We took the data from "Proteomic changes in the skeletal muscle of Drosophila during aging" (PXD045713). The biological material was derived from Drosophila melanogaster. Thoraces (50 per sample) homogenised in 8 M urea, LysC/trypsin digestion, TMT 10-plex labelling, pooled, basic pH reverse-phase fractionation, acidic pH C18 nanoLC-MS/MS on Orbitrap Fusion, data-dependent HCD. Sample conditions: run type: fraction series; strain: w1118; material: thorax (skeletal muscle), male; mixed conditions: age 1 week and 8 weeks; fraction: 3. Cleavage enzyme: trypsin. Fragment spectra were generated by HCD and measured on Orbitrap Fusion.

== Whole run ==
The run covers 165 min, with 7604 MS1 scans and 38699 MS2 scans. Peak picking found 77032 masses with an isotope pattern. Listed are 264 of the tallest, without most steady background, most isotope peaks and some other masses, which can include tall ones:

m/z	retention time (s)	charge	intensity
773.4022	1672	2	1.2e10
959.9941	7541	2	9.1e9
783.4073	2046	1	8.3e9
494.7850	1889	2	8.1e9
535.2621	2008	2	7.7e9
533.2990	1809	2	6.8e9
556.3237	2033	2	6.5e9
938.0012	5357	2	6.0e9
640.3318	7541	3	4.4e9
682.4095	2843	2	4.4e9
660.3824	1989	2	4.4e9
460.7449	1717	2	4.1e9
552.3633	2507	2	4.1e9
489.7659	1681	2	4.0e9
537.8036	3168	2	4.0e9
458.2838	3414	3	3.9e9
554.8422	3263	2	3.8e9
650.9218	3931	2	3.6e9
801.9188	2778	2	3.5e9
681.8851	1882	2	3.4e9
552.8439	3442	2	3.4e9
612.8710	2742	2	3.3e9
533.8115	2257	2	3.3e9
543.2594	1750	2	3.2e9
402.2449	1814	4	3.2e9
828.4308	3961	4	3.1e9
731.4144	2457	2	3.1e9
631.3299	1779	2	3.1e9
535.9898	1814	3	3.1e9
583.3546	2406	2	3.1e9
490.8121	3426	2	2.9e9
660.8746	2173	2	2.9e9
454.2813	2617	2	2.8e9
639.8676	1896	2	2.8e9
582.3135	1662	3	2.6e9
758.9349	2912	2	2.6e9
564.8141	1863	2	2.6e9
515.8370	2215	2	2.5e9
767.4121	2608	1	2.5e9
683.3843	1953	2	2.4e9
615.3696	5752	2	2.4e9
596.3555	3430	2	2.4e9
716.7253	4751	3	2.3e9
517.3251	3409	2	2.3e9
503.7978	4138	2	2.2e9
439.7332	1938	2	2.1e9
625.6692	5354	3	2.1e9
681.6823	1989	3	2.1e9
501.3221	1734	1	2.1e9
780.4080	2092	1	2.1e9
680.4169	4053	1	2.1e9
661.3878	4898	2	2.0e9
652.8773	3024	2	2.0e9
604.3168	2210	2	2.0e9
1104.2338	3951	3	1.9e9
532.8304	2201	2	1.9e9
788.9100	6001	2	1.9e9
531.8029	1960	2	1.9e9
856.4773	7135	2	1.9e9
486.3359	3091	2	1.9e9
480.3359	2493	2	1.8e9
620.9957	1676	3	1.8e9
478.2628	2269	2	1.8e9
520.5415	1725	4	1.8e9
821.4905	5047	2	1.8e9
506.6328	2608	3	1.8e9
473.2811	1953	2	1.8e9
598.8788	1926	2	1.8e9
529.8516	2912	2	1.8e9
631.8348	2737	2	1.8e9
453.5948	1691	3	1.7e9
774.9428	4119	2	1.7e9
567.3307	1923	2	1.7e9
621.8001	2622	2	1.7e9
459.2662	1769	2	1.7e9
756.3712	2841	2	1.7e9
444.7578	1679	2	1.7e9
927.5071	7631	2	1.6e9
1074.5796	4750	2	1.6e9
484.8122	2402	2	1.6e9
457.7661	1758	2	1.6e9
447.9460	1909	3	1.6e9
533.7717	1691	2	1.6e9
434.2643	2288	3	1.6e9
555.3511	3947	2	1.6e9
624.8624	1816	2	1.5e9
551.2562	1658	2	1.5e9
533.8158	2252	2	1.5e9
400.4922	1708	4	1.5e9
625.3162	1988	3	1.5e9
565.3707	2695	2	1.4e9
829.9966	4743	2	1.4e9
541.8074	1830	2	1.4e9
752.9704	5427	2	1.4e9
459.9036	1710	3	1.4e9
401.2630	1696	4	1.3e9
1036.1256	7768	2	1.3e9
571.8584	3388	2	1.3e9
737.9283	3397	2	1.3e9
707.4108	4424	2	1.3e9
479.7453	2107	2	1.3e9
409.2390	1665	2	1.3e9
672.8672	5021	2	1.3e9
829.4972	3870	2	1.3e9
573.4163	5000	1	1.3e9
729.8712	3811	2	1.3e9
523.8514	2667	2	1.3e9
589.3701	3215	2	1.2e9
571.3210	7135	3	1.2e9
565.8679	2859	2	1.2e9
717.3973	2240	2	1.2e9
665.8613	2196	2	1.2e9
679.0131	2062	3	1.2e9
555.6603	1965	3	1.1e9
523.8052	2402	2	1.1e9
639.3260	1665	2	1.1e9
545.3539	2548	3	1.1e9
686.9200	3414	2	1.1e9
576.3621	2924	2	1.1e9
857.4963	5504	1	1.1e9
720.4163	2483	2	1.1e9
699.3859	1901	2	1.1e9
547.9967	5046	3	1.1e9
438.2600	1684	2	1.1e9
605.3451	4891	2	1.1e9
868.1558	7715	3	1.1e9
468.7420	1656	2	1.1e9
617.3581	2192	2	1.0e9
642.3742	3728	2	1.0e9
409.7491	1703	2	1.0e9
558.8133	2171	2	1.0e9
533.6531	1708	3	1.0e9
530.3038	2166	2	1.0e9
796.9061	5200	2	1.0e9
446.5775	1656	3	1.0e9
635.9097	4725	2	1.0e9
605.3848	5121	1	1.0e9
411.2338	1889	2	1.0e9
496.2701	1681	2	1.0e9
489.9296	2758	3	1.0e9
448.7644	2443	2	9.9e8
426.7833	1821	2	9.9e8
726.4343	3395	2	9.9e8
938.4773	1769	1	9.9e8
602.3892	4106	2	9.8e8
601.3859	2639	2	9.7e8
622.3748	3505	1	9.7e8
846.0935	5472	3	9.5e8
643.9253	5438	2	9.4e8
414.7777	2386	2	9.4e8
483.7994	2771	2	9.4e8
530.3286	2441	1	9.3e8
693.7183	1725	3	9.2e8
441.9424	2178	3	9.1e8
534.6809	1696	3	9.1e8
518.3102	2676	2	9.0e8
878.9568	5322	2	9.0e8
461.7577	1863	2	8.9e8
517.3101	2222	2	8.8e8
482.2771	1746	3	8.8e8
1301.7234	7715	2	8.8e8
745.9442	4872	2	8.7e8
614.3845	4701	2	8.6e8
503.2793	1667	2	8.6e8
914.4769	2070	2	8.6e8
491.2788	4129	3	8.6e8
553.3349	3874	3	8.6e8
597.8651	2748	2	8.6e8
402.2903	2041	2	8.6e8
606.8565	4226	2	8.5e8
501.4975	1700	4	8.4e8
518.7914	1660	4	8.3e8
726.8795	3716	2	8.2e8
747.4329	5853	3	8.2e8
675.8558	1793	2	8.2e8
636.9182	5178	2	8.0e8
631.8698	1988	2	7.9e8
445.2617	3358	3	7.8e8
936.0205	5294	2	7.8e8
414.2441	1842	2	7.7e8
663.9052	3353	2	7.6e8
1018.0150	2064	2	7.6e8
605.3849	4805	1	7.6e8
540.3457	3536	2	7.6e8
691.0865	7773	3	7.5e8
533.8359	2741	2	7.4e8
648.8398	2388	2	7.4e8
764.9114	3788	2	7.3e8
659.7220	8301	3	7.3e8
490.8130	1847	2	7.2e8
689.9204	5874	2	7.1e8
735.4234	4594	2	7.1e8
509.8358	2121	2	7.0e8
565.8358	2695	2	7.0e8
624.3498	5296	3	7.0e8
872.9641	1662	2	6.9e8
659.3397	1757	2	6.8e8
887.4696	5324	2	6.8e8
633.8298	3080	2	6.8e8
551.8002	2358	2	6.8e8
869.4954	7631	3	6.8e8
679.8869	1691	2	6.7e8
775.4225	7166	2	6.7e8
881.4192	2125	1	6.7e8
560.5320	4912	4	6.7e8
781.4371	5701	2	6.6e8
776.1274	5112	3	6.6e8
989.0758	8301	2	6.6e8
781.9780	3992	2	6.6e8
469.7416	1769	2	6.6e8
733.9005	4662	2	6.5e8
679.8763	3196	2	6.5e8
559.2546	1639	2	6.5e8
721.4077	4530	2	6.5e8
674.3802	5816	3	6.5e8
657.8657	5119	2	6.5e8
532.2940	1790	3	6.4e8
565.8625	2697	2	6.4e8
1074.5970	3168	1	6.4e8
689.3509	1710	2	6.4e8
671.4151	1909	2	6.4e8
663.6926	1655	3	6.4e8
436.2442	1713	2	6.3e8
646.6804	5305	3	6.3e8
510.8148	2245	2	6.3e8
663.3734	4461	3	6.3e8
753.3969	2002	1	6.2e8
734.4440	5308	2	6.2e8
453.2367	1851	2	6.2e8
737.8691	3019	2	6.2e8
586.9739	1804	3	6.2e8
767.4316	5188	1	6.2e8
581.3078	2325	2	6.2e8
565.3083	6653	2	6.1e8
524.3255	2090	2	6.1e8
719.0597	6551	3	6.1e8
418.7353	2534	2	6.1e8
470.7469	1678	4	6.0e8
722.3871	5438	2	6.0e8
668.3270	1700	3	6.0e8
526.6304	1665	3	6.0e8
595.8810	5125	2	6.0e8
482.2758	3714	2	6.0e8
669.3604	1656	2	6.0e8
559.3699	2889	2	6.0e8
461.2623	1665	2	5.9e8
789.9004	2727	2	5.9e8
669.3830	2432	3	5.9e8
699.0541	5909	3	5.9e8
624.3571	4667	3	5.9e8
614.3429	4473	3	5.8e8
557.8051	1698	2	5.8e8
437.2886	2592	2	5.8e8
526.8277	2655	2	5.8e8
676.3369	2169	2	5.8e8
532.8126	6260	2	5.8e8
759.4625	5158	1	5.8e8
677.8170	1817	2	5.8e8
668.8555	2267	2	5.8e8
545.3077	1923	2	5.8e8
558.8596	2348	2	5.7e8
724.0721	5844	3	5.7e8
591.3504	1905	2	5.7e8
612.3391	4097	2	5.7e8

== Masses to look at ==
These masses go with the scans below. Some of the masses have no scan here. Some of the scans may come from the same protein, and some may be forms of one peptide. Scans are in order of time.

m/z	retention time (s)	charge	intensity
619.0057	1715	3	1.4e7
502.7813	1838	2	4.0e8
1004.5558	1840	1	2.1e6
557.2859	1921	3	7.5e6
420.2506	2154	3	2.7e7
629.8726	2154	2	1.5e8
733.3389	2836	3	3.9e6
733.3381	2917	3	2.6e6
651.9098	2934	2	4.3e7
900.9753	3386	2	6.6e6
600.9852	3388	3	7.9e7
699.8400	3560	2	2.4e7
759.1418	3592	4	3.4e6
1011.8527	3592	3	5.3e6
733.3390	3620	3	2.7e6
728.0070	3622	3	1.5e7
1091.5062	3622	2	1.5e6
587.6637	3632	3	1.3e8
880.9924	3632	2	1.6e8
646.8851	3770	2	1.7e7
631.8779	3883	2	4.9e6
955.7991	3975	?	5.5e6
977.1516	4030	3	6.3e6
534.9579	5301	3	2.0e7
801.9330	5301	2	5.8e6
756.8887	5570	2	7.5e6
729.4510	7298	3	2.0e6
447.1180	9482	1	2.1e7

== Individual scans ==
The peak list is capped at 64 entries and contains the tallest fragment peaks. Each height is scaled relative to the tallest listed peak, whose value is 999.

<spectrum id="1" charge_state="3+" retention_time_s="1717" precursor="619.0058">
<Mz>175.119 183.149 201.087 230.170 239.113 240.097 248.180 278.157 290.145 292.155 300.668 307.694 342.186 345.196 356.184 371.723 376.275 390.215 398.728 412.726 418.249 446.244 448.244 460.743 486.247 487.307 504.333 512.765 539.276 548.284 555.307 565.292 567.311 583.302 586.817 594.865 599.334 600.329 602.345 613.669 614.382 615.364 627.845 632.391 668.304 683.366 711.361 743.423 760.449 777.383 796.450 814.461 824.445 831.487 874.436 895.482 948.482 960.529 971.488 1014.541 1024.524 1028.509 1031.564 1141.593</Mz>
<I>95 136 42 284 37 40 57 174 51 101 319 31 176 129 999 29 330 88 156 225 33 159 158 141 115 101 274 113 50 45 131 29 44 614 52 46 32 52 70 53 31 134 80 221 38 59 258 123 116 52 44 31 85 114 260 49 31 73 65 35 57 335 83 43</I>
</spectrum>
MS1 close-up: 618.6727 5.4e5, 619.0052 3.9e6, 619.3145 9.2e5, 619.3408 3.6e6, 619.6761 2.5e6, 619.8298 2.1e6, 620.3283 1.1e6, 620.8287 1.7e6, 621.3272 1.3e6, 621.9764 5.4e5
Identified fragments: {"int. AE": 201.087, "tag ion": 230.170, "int. TH": 239.113, "b_3++": 292.155, "b_1+": 345.196, "b_4++": 356.184, "y_1+": 376.275, "b_5++": 412.726, "a_2+": 418.249, "b_2+": 446.244, "b_6++": 448.244, "y_2-NH3+": 487.307, "y_2+": 504.333, "b_7++": 512.765, "b_8-H2O++": 539.276, "b_8++": 548.284, "a_3+": 555.307, "b_3-H2O+": 565.292, "b_3+": 583.302, "y_3-H2O+": 614.382, "y_3-NH3+": 615.364, "y_3+": 632.391, "a_4+": 683.366, "b_4+": 711.361, "y_4-NH3+": 743.423, "y_4+": 760.449, "a_5+": 796.450, "y_5-NH3+": 814.461, "b_5+": 824.445, "y_5+": 831.487, "b_6+": 895.482, "y_6+": 960.529, "y_7-NH3+": 1014.541, "b_7+": 1024.524, "y_7+": 1031.564}
First choice: [+229.1629]-DTHQIAEAQQQK[+229.1629] (0.99)

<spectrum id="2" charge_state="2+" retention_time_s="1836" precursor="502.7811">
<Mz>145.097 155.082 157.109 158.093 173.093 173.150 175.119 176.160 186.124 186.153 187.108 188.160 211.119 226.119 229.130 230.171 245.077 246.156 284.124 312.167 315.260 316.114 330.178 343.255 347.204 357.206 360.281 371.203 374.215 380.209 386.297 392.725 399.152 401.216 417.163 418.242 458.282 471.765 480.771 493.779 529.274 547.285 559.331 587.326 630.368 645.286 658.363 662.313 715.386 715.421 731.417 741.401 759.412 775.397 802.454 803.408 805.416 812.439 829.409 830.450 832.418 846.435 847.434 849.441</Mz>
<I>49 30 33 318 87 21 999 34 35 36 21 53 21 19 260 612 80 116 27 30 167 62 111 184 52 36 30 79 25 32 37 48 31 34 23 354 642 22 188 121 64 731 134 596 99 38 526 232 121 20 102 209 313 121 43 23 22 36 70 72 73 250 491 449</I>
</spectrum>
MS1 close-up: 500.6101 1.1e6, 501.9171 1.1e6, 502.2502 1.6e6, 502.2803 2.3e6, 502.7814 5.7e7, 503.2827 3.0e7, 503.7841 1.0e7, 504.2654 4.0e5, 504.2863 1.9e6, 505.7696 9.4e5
Identified fragments: {"int. AT-CO": 145.097, "int. AT-H2O": 155.082, "y_1-H2O+": 157.109, "y_1-NH3+": 158.093, "int. AT": 173.093, "y_1+": 175.119, "y_2-NH3+": 229.130, "tag ion": 230.171, "int. DE": 245.077, "y_2+": 246.156, "a_1+": 315.260, "int. DEA": 316.114, "y_3-NH3+": 330.178, "b_1+": 343.255, "y_3+": 347.204, "y_4-NH3+": 401.216, "int. DEAT": 417.163, "y_4+": 418.242, "b_2+": 458.282, "precursor-H2O++": 493.779, "y_5-H2O+": 529.274, "y_5+": 547.285, "a_3+": 559.331, "b_3+": 587.326, "a_4+": 630.368, "y_6-NH3+": 645.286, "b_4+": 658.363, "y_6+": 662.313, "a_5+": 731.417, "b_5-H2O+": 741.401, "b_5+": 759.412, "a_6+": 802.454, "b_6-H2O+": 812.439, "b_6+": 830.450}
First choice: [+229.1629]-LDEATAR (0.99)

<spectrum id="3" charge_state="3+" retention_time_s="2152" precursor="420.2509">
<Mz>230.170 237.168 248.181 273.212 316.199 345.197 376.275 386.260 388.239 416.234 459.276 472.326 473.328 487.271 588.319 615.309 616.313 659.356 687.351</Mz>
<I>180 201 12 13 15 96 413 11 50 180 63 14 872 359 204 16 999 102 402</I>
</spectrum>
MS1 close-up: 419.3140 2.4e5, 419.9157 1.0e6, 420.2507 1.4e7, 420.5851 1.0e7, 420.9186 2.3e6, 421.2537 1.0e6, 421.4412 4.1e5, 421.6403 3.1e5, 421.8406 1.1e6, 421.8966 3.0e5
Identified fragments: {"tag ion": 230.170, "y_2++": 237.168, "b_1+": 345.197, "y_1+": 376.275, "a_2+": 388.239, "b_2+": 416.234, "a_3+": 459.276, "y_2+": 473.328, "b_3+": 487.271, "a_4+": 588.319, "b_4+": 616.313, "a_5+": 659.356, "b_5+": 687.351}
First choice: [+229.1629]-DAAEAVPK[+229.1629] (0.99)

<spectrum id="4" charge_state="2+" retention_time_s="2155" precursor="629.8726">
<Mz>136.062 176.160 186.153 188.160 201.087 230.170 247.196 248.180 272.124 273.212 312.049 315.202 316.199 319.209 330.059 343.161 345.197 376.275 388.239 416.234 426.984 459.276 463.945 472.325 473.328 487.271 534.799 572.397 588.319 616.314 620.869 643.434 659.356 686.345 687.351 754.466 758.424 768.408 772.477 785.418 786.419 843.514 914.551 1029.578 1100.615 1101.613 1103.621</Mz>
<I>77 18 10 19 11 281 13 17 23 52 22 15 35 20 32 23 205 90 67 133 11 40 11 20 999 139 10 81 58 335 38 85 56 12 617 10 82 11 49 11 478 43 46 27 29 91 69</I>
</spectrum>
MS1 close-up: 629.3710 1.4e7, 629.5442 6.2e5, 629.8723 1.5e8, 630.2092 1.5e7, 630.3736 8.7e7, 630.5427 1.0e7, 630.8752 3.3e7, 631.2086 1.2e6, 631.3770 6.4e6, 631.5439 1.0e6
The same neutral mass as scan 3, in a different charge state and at about the same time. Recurring here: scan 3's b_1+, b_2+, b_3+, b_4+, b_5+, y_1+ and y_2+.
Identified fragments: {"int. AE": 201.087, "tag ion": 230.170, "int. AAE": 272.124, "int. AAEA": 343.161, "b_1+": 345.197, "y_1+": 376.275, "a_2+": 388.239, "b_2+": 416.234, "a_3+": 459.276, "y_2+": 473.328, "b_3+": 487.271, "y_3+": 572.397, "a_4+": 588.319, "b_4+": 616.314, "precursor-H2O++": 620.869, "y_4+": 643.434, "a_5+": 659.356, "b_5+": 687.351, "y_5-H2O+": 754.466, "a_6+": 758.424, "b_6-H2O+": 768.408, "y_5+": 772.477, "b_6+": 786.419, "y_6+": 843.514, "y_7+": 914.551}
First choice: [+229.1629]-DAAEAVPK[+229.1629] (0.99)

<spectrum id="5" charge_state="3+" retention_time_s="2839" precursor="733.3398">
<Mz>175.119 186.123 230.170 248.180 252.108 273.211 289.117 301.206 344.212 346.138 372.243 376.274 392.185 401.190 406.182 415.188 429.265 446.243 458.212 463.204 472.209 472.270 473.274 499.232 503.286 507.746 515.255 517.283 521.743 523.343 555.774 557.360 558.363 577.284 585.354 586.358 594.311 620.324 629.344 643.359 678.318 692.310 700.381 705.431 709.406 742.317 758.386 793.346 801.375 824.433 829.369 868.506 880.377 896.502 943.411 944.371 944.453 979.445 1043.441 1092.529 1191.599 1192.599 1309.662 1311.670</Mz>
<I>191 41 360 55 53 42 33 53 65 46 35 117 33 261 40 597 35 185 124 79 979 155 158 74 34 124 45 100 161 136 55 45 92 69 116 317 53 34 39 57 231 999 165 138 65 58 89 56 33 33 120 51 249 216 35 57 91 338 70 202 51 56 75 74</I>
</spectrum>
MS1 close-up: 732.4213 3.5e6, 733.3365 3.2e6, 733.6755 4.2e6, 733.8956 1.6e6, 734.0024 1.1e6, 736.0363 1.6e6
Identified fragments: {"y_1+": 175.119, "tag ion": 230.170, "int. HN": 252.108, "b_5-H2O++": 406.182, "b_5++": 415.188, "b_2+": 446.243, "b_6-H2O++": 463.204, "b_6++": 472.209, "y_5-CH4SO+": 515.255, "b_7++": 521.743, "b_3+": 577.284, "y_6-CH4SO+": 678.318, "b_4+": 692.310, "y_6+": 742.317, "y_7-CH4SO+": 793.346, "b_12-H2O++": 801.375, "b_5+": 829.369, "y_8-CH4SO+": 880.377, "b_6+": 943.411, "y_8+": 944.371, "y_9-CH4SO+": 979.445, "y_9+": 1043.441, "y_10-CH4SO+": 1092.529, "y_11-CH4SO+": 1191.599, "y_11-CH4SO+ isotope": 1192.599}
First choice: [+229.1629]-TDMDHNVIVSDYAAM[+15.9949]DR (0.99)

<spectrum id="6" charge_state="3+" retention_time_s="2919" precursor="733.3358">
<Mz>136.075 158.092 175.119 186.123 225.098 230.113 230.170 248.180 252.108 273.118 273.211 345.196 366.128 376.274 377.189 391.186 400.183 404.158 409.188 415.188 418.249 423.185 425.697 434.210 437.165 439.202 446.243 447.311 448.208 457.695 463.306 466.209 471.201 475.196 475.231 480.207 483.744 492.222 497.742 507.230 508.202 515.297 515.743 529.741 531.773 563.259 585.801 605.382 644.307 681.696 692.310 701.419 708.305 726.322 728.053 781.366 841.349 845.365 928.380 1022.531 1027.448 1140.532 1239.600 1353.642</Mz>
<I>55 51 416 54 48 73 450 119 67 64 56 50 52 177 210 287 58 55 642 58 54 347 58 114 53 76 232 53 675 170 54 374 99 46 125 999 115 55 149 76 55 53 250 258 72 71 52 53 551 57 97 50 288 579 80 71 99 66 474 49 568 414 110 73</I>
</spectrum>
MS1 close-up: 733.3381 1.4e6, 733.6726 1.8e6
Identified fragments: {"imm. Y": 136.075, "y_1-NH3+": 158.092, "y_1+": 175.119, "tag ion": 230.170, "int. HN": 252.108, "y_2-NH3+": 273.118, "int. SDY": 366.128, "y_3-NH3+": 404.158, "a_2+": 418.249, "b_5++": 423.185, "int. SDYA": 437.165, "b_2+": 446.243, "b_6-H2O++": 471.201, "y_4-NH3+": 475.196, "b_6++": 480.207, "y_4+": 492.222, "b_7++": 529.741, "y_5+": 563.259, "b_4-CH4SO+": 644.307, "b_4+": 708.305, "y_6+": 726.322, "b_5-CH4SO+": 781.366, "y_7+": 841.349, "b_5+": 845.365, "y_8+": 928.380, "y_9+": 1027.448, "y_10+": 1140.532, "y_11+": 1239.600, "y_12+": 1353.642}
First choice: [+229.1629]-TDM[+15.9949]DHNVIVSDYAAMDR (0.99)

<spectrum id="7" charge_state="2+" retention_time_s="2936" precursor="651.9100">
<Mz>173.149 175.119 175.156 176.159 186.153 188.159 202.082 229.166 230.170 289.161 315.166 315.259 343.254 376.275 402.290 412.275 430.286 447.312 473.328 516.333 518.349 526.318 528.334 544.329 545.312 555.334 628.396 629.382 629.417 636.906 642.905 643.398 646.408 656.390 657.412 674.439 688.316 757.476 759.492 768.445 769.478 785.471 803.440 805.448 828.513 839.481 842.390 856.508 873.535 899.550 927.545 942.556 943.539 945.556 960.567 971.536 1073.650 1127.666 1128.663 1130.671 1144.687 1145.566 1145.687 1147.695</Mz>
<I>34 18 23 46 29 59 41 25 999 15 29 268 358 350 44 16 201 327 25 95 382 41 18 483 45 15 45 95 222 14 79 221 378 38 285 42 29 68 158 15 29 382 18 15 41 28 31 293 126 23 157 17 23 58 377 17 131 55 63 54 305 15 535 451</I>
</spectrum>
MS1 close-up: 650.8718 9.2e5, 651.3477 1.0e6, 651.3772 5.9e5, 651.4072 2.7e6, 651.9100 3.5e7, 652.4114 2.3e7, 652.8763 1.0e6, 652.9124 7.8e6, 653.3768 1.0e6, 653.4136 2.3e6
Identified fragments: {"int. SN": 202.082, "tag ion": 230.170, "int. SNI": 315.166, "a_1+": 315.259, "b_1+": 343.254, "y_1+": 376.275, "a_2+": 402.290, "b_2-H2O+": 412.275, "b_2+": 430.286, "y_2+": 447.312, "a_3+": 516.333, "y_3+": 518.349, "b_3-H2O+": 526.318, "b_3+": 544.329, "y_4-H2O+": 628.396, "y_4-NH3+": 629.382, "a_4+": 629.417, "precursor-H2O++": 642.905, "precursor-NH3++": 643.398, "y_4+": 646.408, "b_4+": 657.412, "a_5+": 757.476, "y_5+": 759.492, "b_5-NH3+": 768.445, "b_5+": 785.471, "a_6+": 828.513, "b_6-NH3+": 839.481, "b_6+": 856.508, "y_6+": 873.535, "a_7+": 899.550, "b_7+": 927.545, "y_7-H2O+": 942.556, "y_7-NH3+": 943.539, "y_7+": 960.567}
First choice: [+229.1629]-LSNIQAAK[+229.1629] (0.99)

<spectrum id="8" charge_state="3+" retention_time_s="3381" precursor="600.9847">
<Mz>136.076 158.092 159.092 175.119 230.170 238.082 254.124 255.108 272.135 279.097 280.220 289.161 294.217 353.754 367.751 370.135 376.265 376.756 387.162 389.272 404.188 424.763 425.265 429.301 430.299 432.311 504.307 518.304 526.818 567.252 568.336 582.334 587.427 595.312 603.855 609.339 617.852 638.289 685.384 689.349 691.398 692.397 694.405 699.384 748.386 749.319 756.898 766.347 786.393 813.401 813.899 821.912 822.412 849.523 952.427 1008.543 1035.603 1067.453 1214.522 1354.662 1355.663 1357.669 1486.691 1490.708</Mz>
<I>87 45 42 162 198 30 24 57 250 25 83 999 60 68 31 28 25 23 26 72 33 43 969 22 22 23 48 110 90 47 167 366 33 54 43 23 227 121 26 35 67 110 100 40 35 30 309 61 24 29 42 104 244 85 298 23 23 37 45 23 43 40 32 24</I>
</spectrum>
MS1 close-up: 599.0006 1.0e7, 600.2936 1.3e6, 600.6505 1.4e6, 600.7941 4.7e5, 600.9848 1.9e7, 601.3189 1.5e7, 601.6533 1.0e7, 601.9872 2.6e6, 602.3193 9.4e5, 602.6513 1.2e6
Identified fragments: {"imm. Y": 136.076, "y_1-NH3+": 158.092, "imm. W": 159.092, "y_1+": 175.119, "tag ion": 230.170, "y_2-NH3+": 272.135, "int. YD": 279.097, "y_2+": 289.161, "b_1++": 294.217, "b_2++": 367.751, "y_3-NH3+": 387.162, "y_3+": 404.188, "b_3++": 425.265, "b_4++": 518.304, "y_4+": 567.252, "b_5++": 582.334, "b_1+": 587.427, "precursor-NH3+++": 595.312, "b_6-NH3++": 609.339, "b_6++": 617.852, "y_5+": 638.289, "b_7++": 699.384, "b_8-NH3++": 748.386, "y_6-NH3+": 749.319, "b_8++": 756.898, "y_6+": 766.347, "b_3+": 849.523, "y_7+": 952.427, "b_4+": 1035.603, "y_8+": 1067.453, "y_9+": 1214.522}
First choice: [+229.1629]-K[+229.1629]FDWQAYDNR (0.99)

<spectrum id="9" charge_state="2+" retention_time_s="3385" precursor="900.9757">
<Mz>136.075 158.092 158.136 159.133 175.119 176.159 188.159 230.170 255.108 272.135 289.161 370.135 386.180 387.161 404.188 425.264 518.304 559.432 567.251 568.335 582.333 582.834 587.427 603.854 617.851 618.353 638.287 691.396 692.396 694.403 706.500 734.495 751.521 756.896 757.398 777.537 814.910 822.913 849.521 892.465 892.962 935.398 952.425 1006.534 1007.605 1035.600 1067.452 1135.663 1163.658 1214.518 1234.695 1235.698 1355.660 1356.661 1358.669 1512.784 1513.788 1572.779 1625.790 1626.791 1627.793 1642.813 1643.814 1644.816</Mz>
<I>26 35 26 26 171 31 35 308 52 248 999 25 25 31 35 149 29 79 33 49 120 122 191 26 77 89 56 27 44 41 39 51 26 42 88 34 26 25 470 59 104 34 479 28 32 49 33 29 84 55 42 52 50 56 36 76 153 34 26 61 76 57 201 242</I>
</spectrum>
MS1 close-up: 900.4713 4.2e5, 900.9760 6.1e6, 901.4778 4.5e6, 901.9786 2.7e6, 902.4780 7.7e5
Same neutral mass as scan 8, in a different charge state and at about the same time. Shared peaks include that scan's y_1+, y_2+, y_3+, y_4+, y_5+, y_7+, y_8+ and y_9+.
Identified fragments: {"imm. Y": 136.075, "y_1-NH3+": 158.092, "y_1+": 175.119, "tag ion": 230.170, "y_2-NH3+": 272.135, "y_2+": 289.161, "y_3-H2O+": 386.180, "y_3-NH3+": 387.161, "y_3+": 404.188, "a_1+": 559.432, "y_4+": 567.251, "b_5++": 582.333, "b_5++ isotope": 582.834, "b_1+": 587.427, "b_6++": 617.851, "b_6++ isotope": 618.353, "y_5+": 638.287, "a_2+": 706.500, "b_2+": 734.495, "b_8++": 756.896, "b_3+": 849.521, "precursor-NH3++": 892.465, "precursor-NH3++ isotope": 892.962, "y_7-NH3+": 935.398, "y_7+": 952.425, "a_4+": 1007.605, "b_4+": 1035.600, "y_8+": 1067.452, "a_5+": 1135.663, "b_5+": 1163.658, "y_9+": 1214.518, "b_6+": 1234.695, "b_6+ isotope": 1235.698, "b_8+": 1512.784}
First choice: [+229.1629]-K[+229.1629]FDWQAYDNR (0.99)

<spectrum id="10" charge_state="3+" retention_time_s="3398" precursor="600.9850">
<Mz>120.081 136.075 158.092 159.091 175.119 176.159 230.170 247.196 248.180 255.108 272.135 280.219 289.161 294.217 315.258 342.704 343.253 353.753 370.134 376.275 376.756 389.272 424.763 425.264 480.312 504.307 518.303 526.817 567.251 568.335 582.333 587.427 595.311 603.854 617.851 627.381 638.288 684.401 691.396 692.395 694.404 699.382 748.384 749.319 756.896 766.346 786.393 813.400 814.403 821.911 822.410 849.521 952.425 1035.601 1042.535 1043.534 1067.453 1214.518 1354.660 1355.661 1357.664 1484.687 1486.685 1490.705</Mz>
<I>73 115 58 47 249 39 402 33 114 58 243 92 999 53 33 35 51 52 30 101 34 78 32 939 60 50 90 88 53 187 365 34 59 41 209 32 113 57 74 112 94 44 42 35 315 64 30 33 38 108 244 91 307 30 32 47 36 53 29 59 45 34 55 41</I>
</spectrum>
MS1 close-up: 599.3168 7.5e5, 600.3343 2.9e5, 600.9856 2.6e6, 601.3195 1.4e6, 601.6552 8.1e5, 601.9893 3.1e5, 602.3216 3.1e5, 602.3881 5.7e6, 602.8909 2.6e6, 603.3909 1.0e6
The same precursor as scan 8 and at about the same time. Recurring here: that scan's y_1+, y_2+, y_4+, y_5+, y_6+, y_7+, y_8+ and y_9+.
Identified fragments: {"imm. F": 120.081, "imm. Y": 136.075, "y_1-NH3+": 158.092, "imm. W": 159.091, "y_1+": 175.119, "tag ion": 230.170, "y_2-NH3+": 272.135, "y_2+": 289.161, "b_1++": 294.217, "b_3++": 425.264, "b_4++": 518.303, "y_4+": 567.251, "b_5++": 582.333, "b_1+": 587.427, "precursor-NH3+++": 595.311, "b_6++": 617.851, "y_5+": 638.288, "b_7++": 699.382, "b_8-NH3++": 748.384, "y_6-NH3+": 749.319, "b_8++": 756.896, "y_6+": 766.346, "b_3+": 849.521, "y_7+": 952.425, "b_4+": 1035.601, "y_8+": 1067.453, "y_9+": 1214.518}
First choice: [+229.1629]-K[+229.1629]FDWQAYDNR (0.99)

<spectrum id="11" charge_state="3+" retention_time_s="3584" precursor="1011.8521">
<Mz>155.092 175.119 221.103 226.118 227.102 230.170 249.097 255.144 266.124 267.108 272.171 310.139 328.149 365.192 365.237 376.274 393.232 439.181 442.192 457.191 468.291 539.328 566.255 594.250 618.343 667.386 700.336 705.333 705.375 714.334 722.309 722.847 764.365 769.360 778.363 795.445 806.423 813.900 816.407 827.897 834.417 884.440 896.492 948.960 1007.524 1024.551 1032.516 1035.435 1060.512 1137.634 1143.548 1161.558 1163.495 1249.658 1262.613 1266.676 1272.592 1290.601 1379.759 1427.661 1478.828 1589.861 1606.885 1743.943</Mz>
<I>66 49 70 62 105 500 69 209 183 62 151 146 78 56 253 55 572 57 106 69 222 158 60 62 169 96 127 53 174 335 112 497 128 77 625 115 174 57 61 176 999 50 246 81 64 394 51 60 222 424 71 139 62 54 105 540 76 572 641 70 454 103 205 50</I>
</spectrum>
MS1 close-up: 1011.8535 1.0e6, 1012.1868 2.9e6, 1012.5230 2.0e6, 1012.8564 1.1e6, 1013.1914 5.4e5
Identified fragments: {"y_1+": 175.119, "int. PQ": 226.118, "int. EP": 227.102, "tag ion": 230.170, "int. EH-H2O": 249.097, "y_2-NH3+": 255.144, "int. HQ": 266.124, "int. EH": 267.108, "y_2+": 272.171, "int. PET-H2O": 310.139, "int. PET": 328.149, "int. HQV": 365.192, "a_1+": 365.237, "b_1+": 393.232, "int. PQSE": 442.192, "int. EPET": 457.191, "y_4+": 468.291, "y_5+": 539.328, "int. PETEH": 594.250, "b_3+": 618.343, "y_6+": 667.386, "b_10-H2O++": 705.333, "b_4+": 705.375, "b_10++": 714.334, "int. PETEHQ": 722.309, "b_11-H2O++": 769.360, "b_11++": 778.363, "y_7+": 795.445, "a_5+": 806.423, "b_5-H2O+": 816.407, "b_12++": 827.897, "b_5+": 834.417, "b_13++": 884.440, "y_8+": 896.492, "b_14++": 948.960, "y_9-NH3+": 1007.524, "y_9+": 1024.551, "a_7+": 1032.516, "b_7+": 1060.512, "y_10+": 1137.634, "b_8-H2O+": 1143.548, "b_8+": 1161.558, "y_11-NH3+": 1249.658, "a_9+": 1262.613, "y_11+": 1266.676, "b_9-H2O+": 1272.592, "b_9+": 1290.601, "y_12+": 1379.759, "b_10+": 1427.661, "y_13+": 1478.828, "y_14-NH3+": 1589.861, "y_14+": 1606.885, "y_15+": 1743.943}
First choice: [+229.1629]-YPQSEPETEHQVIEIQTQQAPVPR (0.99)

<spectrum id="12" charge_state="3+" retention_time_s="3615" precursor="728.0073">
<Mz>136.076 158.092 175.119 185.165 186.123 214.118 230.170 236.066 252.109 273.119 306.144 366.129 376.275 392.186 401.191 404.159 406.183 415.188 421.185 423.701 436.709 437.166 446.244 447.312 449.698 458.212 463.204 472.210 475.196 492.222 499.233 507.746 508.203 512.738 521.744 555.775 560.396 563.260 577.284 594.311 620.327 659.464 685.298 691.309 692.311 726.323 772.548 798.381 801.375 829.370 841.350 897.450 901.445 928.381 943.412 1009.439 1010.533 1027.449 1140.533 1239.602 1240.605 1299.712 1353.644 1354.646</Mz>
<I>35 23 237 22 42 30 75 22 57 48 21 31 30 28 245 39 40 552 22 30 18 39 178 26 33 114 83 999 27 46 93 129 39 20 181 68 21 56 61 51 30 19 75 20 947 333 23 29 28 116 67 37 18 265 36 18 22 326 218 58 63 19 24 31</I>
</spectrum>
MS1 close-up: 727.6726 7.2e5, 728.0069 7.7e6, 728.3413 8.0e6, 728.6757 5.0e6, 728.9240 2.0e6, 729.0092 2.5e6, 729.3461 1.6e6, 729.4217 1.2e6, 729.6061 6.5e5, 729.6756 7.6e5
Against scan 6, the neutral mass is about 15.99 Da lighter. The peaks in common include scan 6's y_5+, y_6+, y_7+, y_8+, y_9+, y_10+, y_11+ and y_12+. Moved by the same mass, divided by the ion's charge: that scan's b_4+ to 692.311, b_5+ to 829.370, b_5++ to 415.188, b_6++ to 472.210, b_7++ to 521.744.
Identified fragments: {"imm. Y": 136.076, "y_1-NH3+": 158.092, "y_1+": 175.119, "int. NV-CO": 186.123, "int. NV": 214.118, "tag ion": 230.170, "int. HN": 252.109, "y_2-NH3+": 273.119, "int. YAA": 306.144, "int. SDY": 366.129, "y_3-NH3+": 404.159, "b_5-H2O++": 406.183, "b_5++": 415.188, "y_3+": 421.185, "int. SDYA": 437.166, "b_2+": 446.244, "b_6-H2O++": 463.204, "b_6++": 472.210, "y_4-NH3+": 475.196, "y_4+": 492.222, "b_7-H2O++": 512.738, "b_7++": 521.744, "y_5+": 563.260, "b_3+": 577.284, "b_4+": 692.311, "y_6+": 726.323, "b_12-H2O++": 801.375, "b_5+": 829.370, "y_7+": 841.350, "y_8+": 928.381, "b_6+": 943.412, "y_9-H2O+": 1009.439, "y_9+": 1027.449, "y_10+": 1140.533, "y_11+": 1239.602, "y_11+ isotope": 1240.605, "y_12+": 1353.644, "y_12+ isotope": 1354.646}
First choice: [+229.1629]-TDMDHNVIVSDYAAMDR (0.99)

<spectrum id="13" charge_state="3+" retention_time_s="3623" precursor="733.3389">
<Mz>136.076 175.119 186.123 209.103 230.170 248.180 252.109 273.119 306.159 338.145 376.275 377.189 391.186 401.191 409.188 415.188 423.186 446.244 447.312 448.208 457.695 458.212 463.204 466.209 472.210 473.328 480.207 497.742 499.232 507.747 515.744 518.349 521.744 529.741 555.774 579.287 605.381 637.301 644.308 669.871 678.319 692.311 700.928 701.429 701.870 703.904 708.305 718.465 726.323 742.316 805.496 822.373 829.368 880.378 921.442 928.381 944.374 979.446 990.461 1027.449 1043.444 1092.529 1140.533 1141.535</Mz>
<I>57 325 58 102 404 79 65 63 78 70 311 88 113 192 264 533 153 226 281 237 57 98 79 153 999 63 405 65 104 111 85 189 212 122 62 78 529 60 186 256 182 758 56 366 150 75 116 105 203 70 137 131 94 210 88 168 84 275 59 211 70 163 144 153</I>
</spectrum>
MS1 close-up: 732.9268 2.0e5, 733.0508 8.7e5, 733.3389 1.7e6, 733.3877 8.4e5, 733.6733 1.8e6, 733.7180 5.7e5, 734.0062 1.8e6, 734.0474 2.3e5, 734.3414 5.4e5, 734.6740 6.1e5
Same precursor as scan 6, but 12 min later. Shared peaks include that scan's b_5++, b_6++, b_7++, y_1+, y_6+, y_8+, y_9+ and y_10+.
Identified fragments: {"imm. Y": 136.076, "y_1+": 175.119, "tag ion": 230.170, "y_2-NH3+": 273.119, "b_5++": 423.186, "b_2+": 446.244, "b_6++": 480.207, "b_7++": 529.741, "b_4-CH4SO+": 644.308, "b_4+": 708.305, "y_6+": 726.323, "y_8+": 928.381, "y_9+": 1027.449, "y_10+": 1140.533, "y_10+ isotope": 1141.535}
First choice: [+229.1629]-TDM[+15.9949]DHNVIVSDYAAMDR (0.55); alternatively [+229.1629]-TDMDHNVIVSDYAAM[+15.9949]DR (0.40)
Localization is not certain.

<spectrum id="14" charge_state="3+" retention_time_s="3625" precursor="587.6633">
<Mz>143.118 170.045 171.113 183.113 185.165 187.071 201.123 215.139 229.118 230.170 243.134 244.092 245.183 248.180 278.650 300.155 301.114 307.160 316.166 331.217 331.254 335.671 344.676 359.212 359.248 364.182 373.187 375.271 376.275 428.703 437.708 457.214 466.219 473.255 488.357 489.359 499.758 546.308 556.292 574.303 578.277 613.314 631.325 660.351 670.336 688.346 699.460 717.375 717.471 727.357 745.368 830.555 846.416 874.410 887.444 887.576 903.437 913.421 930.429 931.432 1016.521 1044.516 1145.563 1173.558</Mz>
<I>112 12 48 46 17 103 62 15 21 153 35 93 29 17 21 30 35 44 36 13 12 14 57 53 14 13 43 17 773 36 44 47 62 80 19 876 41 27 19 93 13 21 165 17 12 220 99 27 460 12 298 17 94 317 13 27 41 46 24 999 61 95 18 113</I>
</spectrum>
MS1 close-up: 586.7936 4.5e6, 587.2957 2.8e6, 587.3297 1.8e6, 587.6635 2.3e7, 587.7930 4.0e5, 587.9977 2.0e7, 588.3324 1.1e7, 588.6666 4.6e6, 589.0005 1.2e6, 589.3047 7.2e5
Identified fragments: {"int. GI-CO": 143.118, "int. GI": 171.113, "int. GE": 187.071, "int. EV-CO": 201.123, "int. IE-CO": 215.139, "int. EV": 229.118, "tag ion": 230.170, "int. IE": 243.134, "int. GGE": 244.092, "y_2++": 245.183, "int. EGI": 300.155, "int. GGGE": 301.114, "a_1+": 331.217, "b_1+": 359.212, "y_1-NH3+": 359.248, "y_1+": 376.275, "b_2+": 473.255, "y_2+": 489.359, "a_3+": 546.308, "b_3-H2O+": 556.292, "b_3+": 574.303, "b_4-H2O+": 613.314, "b_4+": 631.325, "a_5+": 660.351, "b_5-H2O+": 670.336, "b_5+": 688.346, "y_4-H2O+": 699.460, "a_6+": 717.375, "y_4+": 717.471, "b_6-H2O+": 727.357, "b_6+": 745.368, "y_5+": 830.555, "a_7+": 846.416, "b_7+": 874.410, "y_6+": 887.576, "a_8+": 903.437, "b_8-H2O+": 913.421, "b_8+": 931.432, "a_9+": 1016.521, "b_9+": 1044.516, "a_10+": 1145.563, "b_10+": 1173.558}
First choice: [+229.1629]-ENTGGGEGIEVLK[+229.1629] (0.99)

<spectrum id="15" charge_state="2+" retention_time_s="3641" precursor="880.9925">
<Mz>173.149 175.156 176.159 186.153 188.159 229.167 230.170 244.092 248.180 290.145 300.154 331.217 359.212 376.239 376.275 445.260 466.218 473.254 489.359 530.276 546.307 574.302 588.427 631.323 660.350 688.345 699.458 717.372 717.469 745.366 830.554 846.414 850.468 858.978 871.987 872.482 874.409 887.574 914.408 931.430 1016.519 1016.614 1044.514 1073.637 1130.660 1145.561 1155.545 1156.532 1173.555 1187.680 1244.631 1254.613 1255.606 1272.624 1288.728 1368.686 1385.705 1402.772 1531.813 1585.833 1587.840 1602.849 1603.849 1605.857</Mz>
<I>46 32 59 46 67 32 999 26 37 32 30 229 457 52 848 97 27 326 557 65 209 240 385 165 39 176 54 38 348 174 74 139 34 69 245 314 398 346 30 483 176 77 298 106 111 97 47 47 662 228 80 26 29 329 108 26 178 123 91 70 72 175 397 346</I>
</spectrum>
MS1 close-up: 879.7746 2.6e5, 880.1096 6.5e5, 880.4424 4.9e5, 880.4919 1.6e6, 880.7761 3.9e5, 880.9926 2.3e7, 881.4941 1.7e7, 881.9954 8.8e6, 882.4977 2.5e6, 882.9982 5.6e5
Same neutral mass as scan 14, at another charge and at about the same time. Recurring here: scan 14's b_8+, b_9+, b_10+, y_1+, y_2+, y_4+, y_5+ and y_6+.
Identified fragments: {"tag ion": 230.170, "int. GGE": 244.092, "int. EGI": 300.154, "a_1+": 331.217, "b_1+": 359.212, "y_1+": 376.275, "a_2+": 445.260, "b_2+": 473.254, "y_2+": 489.359, "a_3+": 546.307, "b_3+": 574.302, "y_3+": 588.427, "b_4+": 631.323, "a_5+": 660.350, "b_5+": 688.345, "y_4-H2O+": 699.458, "a_6+": 717.372, "y_4+": 717.469, "b_6+": 745.366, "y_5+": 830.554, "a_7+": 846.414, "precursor-H2O++": 871.987, "precursor-NH3++": 872.482, "b_7+": 874.409, "y_6+": 887.574, "b_8-NH3+": 914.408, "b_8+": 931.430, "a_9+": 1016.519, "y_7+": 1016.614, "b_9+": 1044.514, "y_8+": 1073.637, "y_9+": 1130.660, "a_10+": 1145.561, "b_10-H2O+": 1155.545, "b_10-NH3+": 1156.532, "b_10+": 1173.555, "y_10+": 1187.680, "a_11+": 1244.631, "b_11-H2O+": 1254.613, "b_11-NH3+": 1255.606, "b_11+": 1272.624, "y_11+": 1288.728, "b_12-NH3+": 1368.686, "b_12+": 1385.705, "y_12+": 1402.772}
First choice: [+229.1629]-ENTGGGEGIEVLK[+229.1629] (0.99)

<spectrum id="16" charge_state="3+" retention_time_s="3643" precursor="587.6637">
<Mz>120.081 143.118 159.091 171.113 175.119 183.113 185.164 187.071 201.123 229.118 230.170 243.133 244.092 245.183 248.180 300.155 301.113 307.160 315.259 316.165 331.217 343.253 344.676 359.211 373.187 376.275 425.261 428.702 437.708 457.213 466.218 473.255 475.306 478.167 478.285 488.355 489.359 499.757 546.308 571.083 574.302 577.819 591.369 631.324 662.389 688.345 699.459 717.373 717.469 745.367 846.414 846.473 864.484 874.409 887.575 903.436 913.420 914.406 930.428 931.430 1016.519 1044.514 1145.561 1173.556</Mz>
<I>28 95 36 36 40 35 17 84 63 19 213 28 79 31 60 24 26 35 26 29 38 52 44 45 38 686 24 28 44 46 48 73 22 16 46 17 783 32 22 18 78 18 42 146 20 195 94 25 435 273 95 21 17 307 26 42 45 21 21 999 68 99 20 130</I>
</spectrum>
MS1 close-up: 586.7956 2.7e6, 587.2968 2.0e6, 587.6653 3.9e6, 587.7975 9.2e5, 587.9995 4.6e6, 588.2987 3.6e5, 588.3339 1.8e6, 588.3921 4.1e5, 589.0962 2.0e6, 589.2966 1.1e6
The same neutral mass as scan 15, in a different charge state and at about the same time. Shared peaks include that scan's b_7+, b_8+, b_9+, b_10+, y_1+, y_2+, y_4+ and y_6+.
Identified fragments: {"int. GI-CO": 143.118, "int. GI": 171.113, "int. GE": 187.071, "int. EV-CO": 201.123, "int. EV": 229.118, "tag ion": 230.170, "int. IE": 243.133, "int. GGE": 244.092, "y_2++": 245.183, "int. EGI": 300.155, "int. GGGE": 301.113, "a_1+": 331.217, "b_1+": 359.211, "y_1+": 376.275, "b_2+": 473.255, "y_2+": 489.359, "a_3+": 546.308, "b_3+": 574.302, "b_4+": 631.324, "b_5+": 688.345, "y_4-H2O+": 699.459, "a_6+": 717.373, "y_4+": 717.469, "b_6+": 745.367, "a_7+": 846.414, "b_7+": 874.409, "y_6+": 887.575, "a_8+": 903.436, "b_8-H2O+": 913.420, "b_8-NH3+": 914.406, "b_8+": 931.430, "a_9+": 1016.519, "b_9+": 1044.514, "a_10+": 1145.561, "b_10+": 1173.556}
First choice: [+229.1629]-ENTGGGEGIEVLK[+229.1629] (0.99)

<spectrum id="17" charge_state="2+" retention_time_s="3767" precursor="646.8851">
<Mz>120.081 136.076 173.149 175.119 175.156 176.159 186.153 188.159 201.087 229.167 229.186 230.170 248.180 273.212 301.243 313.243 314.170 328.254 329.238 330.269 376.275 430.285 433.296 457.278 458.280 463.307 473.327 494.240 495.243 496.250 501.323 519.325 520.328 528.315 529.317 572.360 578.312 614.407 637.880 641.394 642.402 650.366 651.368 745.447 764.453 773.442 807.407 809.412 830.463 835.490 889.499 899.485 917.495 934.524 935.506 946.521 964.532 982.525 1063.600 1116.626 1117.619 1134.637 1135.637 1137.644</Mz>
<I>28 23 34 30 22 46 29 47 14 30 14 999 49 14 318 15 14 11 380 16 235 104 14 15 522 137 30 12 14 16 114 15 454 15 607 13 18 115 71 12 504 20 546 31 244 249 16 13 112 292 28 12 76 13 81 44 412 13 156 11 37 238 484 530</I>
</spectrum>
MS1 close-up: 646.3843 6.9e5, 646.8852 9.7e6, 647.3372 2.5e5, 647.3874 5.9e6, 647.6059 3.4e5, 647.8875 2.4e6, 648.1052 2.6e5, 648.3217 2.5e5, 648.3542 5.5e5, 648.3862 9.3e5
Identified fragments: {"int. EA": 201.087, "tag ion": 230.170, "a_1+": 301.243, "int. EAI": 314.170, "b_1+": 329.238, "y_1+": 376.275, "a_2+": 430.285, "b_2+": 458.280, "y_2+": 463.307, "a_3+": 501.323, "y_3+": 520.328, "b_3+": 529.317, "a_4+": 614.407, "precursor-H2O++": 637.880, "b_4+": 642.402, "y_4+": 651.368, "a_5+": 745.447, "y_5+": 764.453, "b_5+": 773.442, "b_6+": 830.463, "y_6+": 835.490, "a_7+": 889.499, "b_7-H2O+": 899.485, "b_7+": 917.495, "y_7-H2O+": 946.521, "y_7+": 964.532}
First choice: [+229.1629]-VEAIMGSK[+229.1629] (0.99)

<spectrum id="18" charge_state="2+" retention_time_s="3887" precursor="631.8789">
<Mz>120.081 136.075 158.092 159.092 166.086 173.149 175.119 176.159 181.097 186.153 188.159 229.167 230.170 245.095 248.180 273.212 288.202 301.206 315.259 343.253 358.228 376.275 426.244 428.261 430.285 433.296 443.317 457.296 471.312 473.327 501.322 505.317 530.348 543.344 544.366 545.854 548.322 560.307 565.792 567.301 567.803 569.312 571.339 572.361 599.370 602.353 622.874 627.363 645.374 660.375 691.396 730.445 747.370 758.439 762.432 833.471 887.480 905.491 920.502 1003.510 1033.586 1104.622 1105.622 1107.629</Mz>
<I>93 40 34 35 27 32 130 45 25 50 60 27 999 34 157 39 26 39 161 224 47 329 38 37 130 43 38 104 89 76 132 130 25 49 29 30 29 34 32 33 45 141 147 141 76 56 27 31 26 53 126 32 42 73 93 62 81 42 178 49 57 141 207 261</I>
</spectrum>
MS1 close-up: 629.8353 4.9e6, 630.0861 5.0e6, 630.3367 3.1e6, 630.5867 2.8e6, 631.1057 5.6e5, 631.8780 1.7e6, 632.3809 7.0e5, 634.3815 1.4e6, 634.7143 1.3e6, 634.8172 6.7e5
Identified fragments: {"imm. W": 159.092, "tag ion": 230.170, "a_1+": 315.259, "b_1+": 343.253, "y_1+": 376.275, "b_2+": 430.285, "a_3+": 473.327, "b_3+": 501.322, "y_2+": 505.317, "a_4+": 544.366, "b_4+": 572.361, "precursor-H2O++": 622.874, "y_3+": 691.396, "a_5+": 730.445, "b_5+": 758.439, "y_4+": 762.432, "y_5+": 833.471, "b_6+": 887.480, "y_6+": 920.502}
First choice: [+229.1629]-LSAAWEK[+229.1629] (0.90)

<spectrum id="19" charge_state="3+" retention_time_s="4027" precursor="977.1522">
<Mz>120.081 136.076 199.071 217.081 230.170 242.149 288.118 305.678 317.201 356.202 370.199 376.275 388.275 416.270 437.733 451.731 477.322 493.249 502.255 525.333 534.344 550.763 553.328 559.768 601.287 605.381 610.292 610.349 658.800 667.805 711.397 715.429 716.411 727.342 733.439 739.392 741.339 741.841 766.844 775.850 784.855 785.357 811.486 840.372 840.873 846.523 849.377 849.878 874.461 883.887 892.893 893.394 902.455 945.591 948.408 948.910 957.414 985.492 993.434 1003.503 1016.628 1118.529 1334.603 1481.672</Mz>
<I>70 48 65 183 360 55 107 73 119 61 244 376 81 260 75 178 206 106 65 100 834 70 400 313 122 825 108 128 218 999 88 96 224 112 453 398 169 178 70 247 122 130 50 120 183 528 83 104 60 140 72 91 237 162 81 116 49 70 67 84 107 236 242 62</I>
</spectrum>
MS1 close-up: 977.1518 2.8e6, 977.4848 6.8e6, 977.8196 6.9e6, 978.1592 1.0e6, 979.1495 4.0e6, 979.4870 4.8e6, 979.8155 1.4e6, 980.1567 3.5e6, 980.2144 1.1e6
Identified fragments: {"imm. F": 120.081, "imm. Y": 136.076, "int. TD-H2O": 199.071, "int. TD": 217.081, "tag ion": 230.170, "int. LQ": 242.149, "int. SEA": 288.118, "b_4++": 305.678, "b_1+": 317.201, "b_5++": 370.199, "y_1+": 376.275, "a_2+": 388.275, "b_2+": 416.270, "b_6++": 451.731, "y_2+": 477.322, "b_7-H2O++": 493.249, "b_7++": 502.255, "a_3+": 525.333, "y_3+": 534.344, "b_8-H2O++": 550.763, "b_3+": 553.328, "b_8++": 559.768, "b_9-H2O++": 601.287, "y_4+": 605.381, "b_9++": 610.292, "b_4+": 610.349, "b_10-H2O++": 658.800, "b_10++": 667.805, "a_5+": 711.397, "y_5-H2O+": 715.429, "y_5-NH3+": 716.411, "y_5+": 733.439, "b_5+": 739.392, "b_11++": 741.339, "b_11++ isotope": 741.841, "b_12-H2O++": 775.850, "b_12++": 784.855, "b_12++ isotope": 785.357, "b_13-H2O++": 840.372, "b_13-H2O++ isotope": 840.873, "y_6+": 846.523, "b_13++": 849.377, "b_13++ isotope": 849.878, "a_6+": 874.461, "b_14-H2O++": 883.887, "b_14++": 892.893, "b_14++ isotope": 893.394, "b_6+": 902.455, "y_7+": 945.591, "b_15-H2O++": 948.408, "b_15-H2O++ isotope": 948.910, "b_15++": 957.414, "b_7-H2O+": 985.492, "b_7+": 1003.503, "y_8+": 1016.628, "b_8+": 1118.529, "b_10+": 1334.603, "b_11+": 1481.672}
First choice: [+229.1629]-SVHGEYTDTDFSESEAVLQAGTK[+229.1629] (0.99)

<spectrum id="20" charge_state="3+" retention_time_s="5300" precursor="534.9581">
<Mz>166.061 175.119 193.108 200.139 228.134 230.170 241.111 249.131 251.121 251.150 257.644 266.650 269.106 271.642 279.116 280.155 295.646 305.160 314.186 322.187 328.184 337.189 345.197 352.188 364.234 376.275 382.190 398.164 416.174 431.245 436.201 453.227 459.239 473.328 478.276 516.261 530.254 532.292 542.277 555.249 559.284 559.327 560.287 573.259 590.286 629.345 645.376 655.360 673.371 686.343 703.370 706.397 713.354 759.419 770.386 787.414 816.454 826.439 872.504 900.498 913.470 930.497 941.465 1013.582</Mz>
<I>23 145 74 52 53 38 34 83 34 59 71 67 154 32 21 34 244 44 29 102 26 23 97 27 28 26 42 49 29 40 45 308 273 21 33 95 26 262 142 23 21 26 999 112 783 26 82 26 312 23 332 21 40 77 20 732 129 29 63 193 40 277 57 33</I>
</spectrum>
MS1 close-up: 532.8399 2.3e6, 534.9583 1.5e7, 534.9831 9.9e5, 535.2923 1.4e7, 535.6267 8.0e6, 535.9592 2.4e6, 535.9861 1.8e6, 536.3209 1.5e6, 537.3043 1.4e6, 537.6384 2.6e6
Identified fragments: {"y_1+": 175.119, "int. IN-CO": 200.139, "int. IN": 228.134, "tag ion": 230.170, "int. HM-CO": 241.111, "int. MF-CO": 251.121, "int. IH": 251.150, "int. HM": 269.106, "int. MF": 279.116, "y_4++": 295.646, "y_2-NH3+": 305.160, "y_2+": 322.187, "b_1+": 345.197, "y_5++": 352.188, "int. LIH": 364.234, "int. IHM": 382.190, "int. HMF": 416.174, "a_2+": 431.245, "y_3-NH3+": 436.201, "y_3+": 453.227, "b_2+": 459.239, "int. NLIH": 478.276, "a_3+": 532.292, "b_3-H2O+": 542.277, "b_3+": 560.287, "y_4-NH3+": 573.259, "y_4+": 590.286, "a_4+": 645.376, "b_4-H2O+": 655.360, "b_4+": 673.371, "y_5-NH3+": 686.343, "y_5+": 703.370, "a_5+": 759.419, "b_5-NH3+": 770.386, "b_5+": 787.414, "y_6+": 816.454, "a_6+": 872.504, "b_6+": 900.498, "y_7-NH3+": 913.470, "y_7+": 930.497, "b_7+": 1013.582}
First choice: [+229.1629]-DNTINLIHMFR (0.99)

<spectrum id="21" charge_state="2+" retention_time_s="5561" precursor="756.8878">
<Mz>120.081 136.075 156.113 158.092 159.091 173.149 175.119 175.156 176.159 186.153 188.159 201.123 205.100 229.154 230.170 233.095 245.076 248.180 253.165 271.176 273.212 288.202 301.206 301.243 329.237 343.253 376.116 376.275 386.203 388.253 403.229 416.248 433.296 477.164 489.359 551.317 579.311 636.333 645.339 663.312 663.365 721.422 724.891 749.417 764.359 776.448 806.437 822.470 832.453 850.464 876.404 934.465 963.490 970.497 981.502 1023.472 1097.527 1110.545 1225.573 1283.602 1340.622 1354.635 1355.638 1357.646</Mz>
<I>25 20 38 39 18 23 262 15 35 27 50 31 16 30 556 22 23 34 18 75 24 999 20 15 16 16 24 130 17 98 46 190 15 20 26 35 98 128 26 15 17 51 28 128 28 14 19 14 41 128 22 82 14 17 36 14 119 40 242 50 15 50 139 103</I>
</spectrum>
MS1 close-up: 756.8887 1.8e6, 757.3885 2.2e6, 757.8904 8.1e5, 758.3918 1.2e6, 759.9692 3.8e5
Identified fragments: {"imm. Y": 136.075, "y_1-NH3+": 158.092, "imm. W": 159.091, "y_1+": 175.119, "int. TM-CO": 205.100, "tag ion": 230.170, "int. TM": 233.095, "int. ED": 245.076, "y_2-NH3+": 271.176, "y_2+": 288.202, "int. MED": 376.116, "y_3-NH3+": 386.203, "a_1+": 388.253, "y_3+": 403.229, "b_1+": 416.248, "int. TMED": 477.164, "a_2+": 551.317, "b_2+": 579.311, "b_3+": 636.333, "y_5+": 663.312, "a_4+": 721.422, "b_4+": 749.417, "y_6+": 764.359, "a_5+": 822.470, "b_5-H2O+": 832.453, "b_5+": 850.464, "y_8+": 934.465, "b_6-H2O+": 963.490, "b_6+": 981.502, "y_9+": 1097.527, "b_7+": 1110.545, "b_8+": 1225.573}
First choice: [+229.1629]-WYGLTMEDIR (0.99)

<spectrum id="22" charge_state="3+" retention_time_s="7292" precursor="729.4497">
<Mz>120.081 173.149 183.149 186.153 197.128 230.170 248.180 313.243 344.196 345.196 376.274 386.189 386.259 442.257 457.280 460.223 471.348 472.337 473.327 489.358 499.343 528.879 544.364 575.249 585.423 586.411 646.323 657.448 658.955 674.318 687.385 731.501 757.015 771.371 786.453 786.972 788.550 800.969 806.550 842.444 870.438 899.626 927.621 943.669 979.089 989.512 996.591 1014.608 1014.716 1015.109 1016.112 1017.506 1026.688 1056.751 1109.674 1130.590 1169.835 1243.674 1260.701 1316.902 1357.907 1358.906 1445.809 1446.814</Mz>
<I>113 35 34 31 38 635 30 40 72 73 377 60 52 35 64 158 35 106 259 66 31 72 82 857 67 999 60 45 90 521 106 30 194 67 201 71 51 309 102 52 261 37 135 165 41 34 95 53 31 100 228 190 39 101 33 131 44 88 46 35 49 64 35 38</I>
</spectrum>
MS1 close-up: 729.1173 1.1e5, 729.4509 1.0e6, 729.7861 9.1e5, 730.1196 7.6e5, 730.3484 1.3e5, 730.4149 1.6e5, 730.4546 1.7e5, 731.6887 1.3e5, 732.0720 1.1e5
Identified fragments: {"imm. F": 120.081, "int. VP": 197.128, "tag ion": 230.170, "int. PVF": 344.196, "b_1+": 345.196, "y_1+": 376.274, "int. PVFL": 457.280, "b_2+": 460.223, "y_2-H2O+": 471.348, "y_4++": 472.337, "y_2+": 489.358, "y_5++": 528.879, "b_3+": 575.249, "y_6++": 585.423, "y_3+": 586.411, "a_4+": 646.323, "y_7++": 658.955, "b_4+": 674.318, "int. FLLK[+229.1629]": 731.501, "y_9++": 757.015, "b_5+": 771.371, "b_10++": 800.969, "y_10++": 806.550, "a_6+": 842.444, "b_6+": 870.438, "int. PVFLLK[+229.1629]": 927.621, "y_4+": 943.669, "a_7+": 989.512, "b_7+": 1017.506, "y_5+": 1056.751, "b_8+": 1130.590, "y_6+": 1169.835, "b_9+": 1243.674, "y_7+": 1316.902}
First choice: [+229.1629]-DDDVPVFLLK[+229.1629]PIK[+229.1629] (0.99)

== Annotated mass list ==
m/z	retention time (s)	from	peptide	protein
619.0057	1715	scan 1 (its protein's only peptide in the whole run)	[+229.1629]-DTHQIAEAQQQK[+229.1629]	Srrm234 (rests on one peptide)
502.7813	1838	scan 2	[+229.1629]-LDEATAR	Nrg
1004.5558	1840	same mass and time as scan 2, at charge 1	[+229.1629]-LDEATAR	Nrg
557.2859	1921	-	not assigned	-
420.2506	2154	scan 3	[+229.1629]-DAAEAVPK[+229.1629]	hts
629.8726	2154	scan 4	[+229.1629]-DAAEAVPK[+229.1629]	hts
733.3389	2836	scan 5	[+229.1629]-TDMDHNVIVSDYAAM[+15.9949]DR	CCT4
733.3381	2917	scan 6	[+229.1629]-TDM[+15.9949]DHNVIVSDYAAMDR	CCT4
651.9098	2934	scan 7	[+229.1629]-LSNIQAAK[+229.1629]	CCT4
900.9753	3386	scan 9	[+229.1629]-K[+229.1629]FDWQAYDNR	Nrg
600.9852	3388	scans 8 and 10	[+229.1629]-K[+229.1629]FDWQAYDNR	Nrg
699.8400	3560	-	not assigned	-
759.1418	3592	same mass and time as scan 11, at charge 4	[+229.1629]-YPQSEPETEHQVIEIQTQQAPVPR	hts
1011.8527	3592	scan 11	[+229.1629]-YPQSEPETEHQVIEIQTQQAPVPR	hts
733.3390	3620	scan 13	[+229.1629]-TDM[+15.9949]DHNVIVSDYAAMDR (site uncertain)	CCT4
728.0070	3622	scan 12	[+229.1629]-TDMDHNVIVSDYAAMDR	CCT4
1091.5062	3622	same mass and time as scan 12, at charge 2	[+229.1629]-TDMDHNVIVSDYAAMDR	CCT4
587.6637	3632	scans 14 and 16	[+229.1629]-ENTGGGEGIEVLK[+229.1629]	vib
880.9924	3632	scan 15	[+229.1629]-ENTGGGEGIEVLK[+229.1629]	vib
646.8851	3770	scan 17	[+229.1629]-VEAIMGSK[+229.1629]	hts
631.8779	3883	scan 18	[+229.1629]-LSAAWEK[+229.1629]	Mrp5
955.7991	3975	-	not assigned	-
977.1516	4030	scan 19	[+229.1629]-SVHGEYTDTDFSESEAVLQAGTK[+229.1629]	hts
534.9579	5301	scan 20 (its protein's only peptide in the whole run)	[+229.1629]-DNTINLIHMFR	Arpc2 (rests on one peptide)
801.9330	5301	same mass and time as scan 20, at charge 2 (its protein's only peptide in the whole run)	[+229.1629]-DNTINLIHMFR	Arpc2 (rests on one peptide)
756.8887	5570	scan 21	[+229.1629]-WYGLTMEDIR	vib
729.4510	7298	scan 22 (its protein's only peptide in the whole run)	[+229.1629]-DDDVPVFLLK[+229.1629]PIK[+229.1629]	EG:152A3.3 (rests on one peptide)
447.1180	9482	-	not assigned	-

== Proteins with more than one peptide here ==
- Scans 2, 8, 9 and 10: 2 peptides of Neuroglian (Nrg, P20241). These scans cover residues 77-86 and 600-606 of its 1302 residues.
- Scans 3, 4, 11, 17 and 19: 4 peptides of Protein hu-li tai shao (hts, Q02645). These scans cover residues 43-50, 354-361, 603-625 and 627-650 of its 1156 residues.
- Scans 5, 6, 7, 12 and 13: 2 peptides of T-complex protein 1 subunit delta (CCT4, Q9VK69). These scans cover residues 28-35 and 252-268 of its 533 residues.
- Scans 14, 15, 16 and 21: 2 peptides of SD01527p (vib, Q8T3L2). These scans cover residues 31-43 and 236-245 of its 272 residues.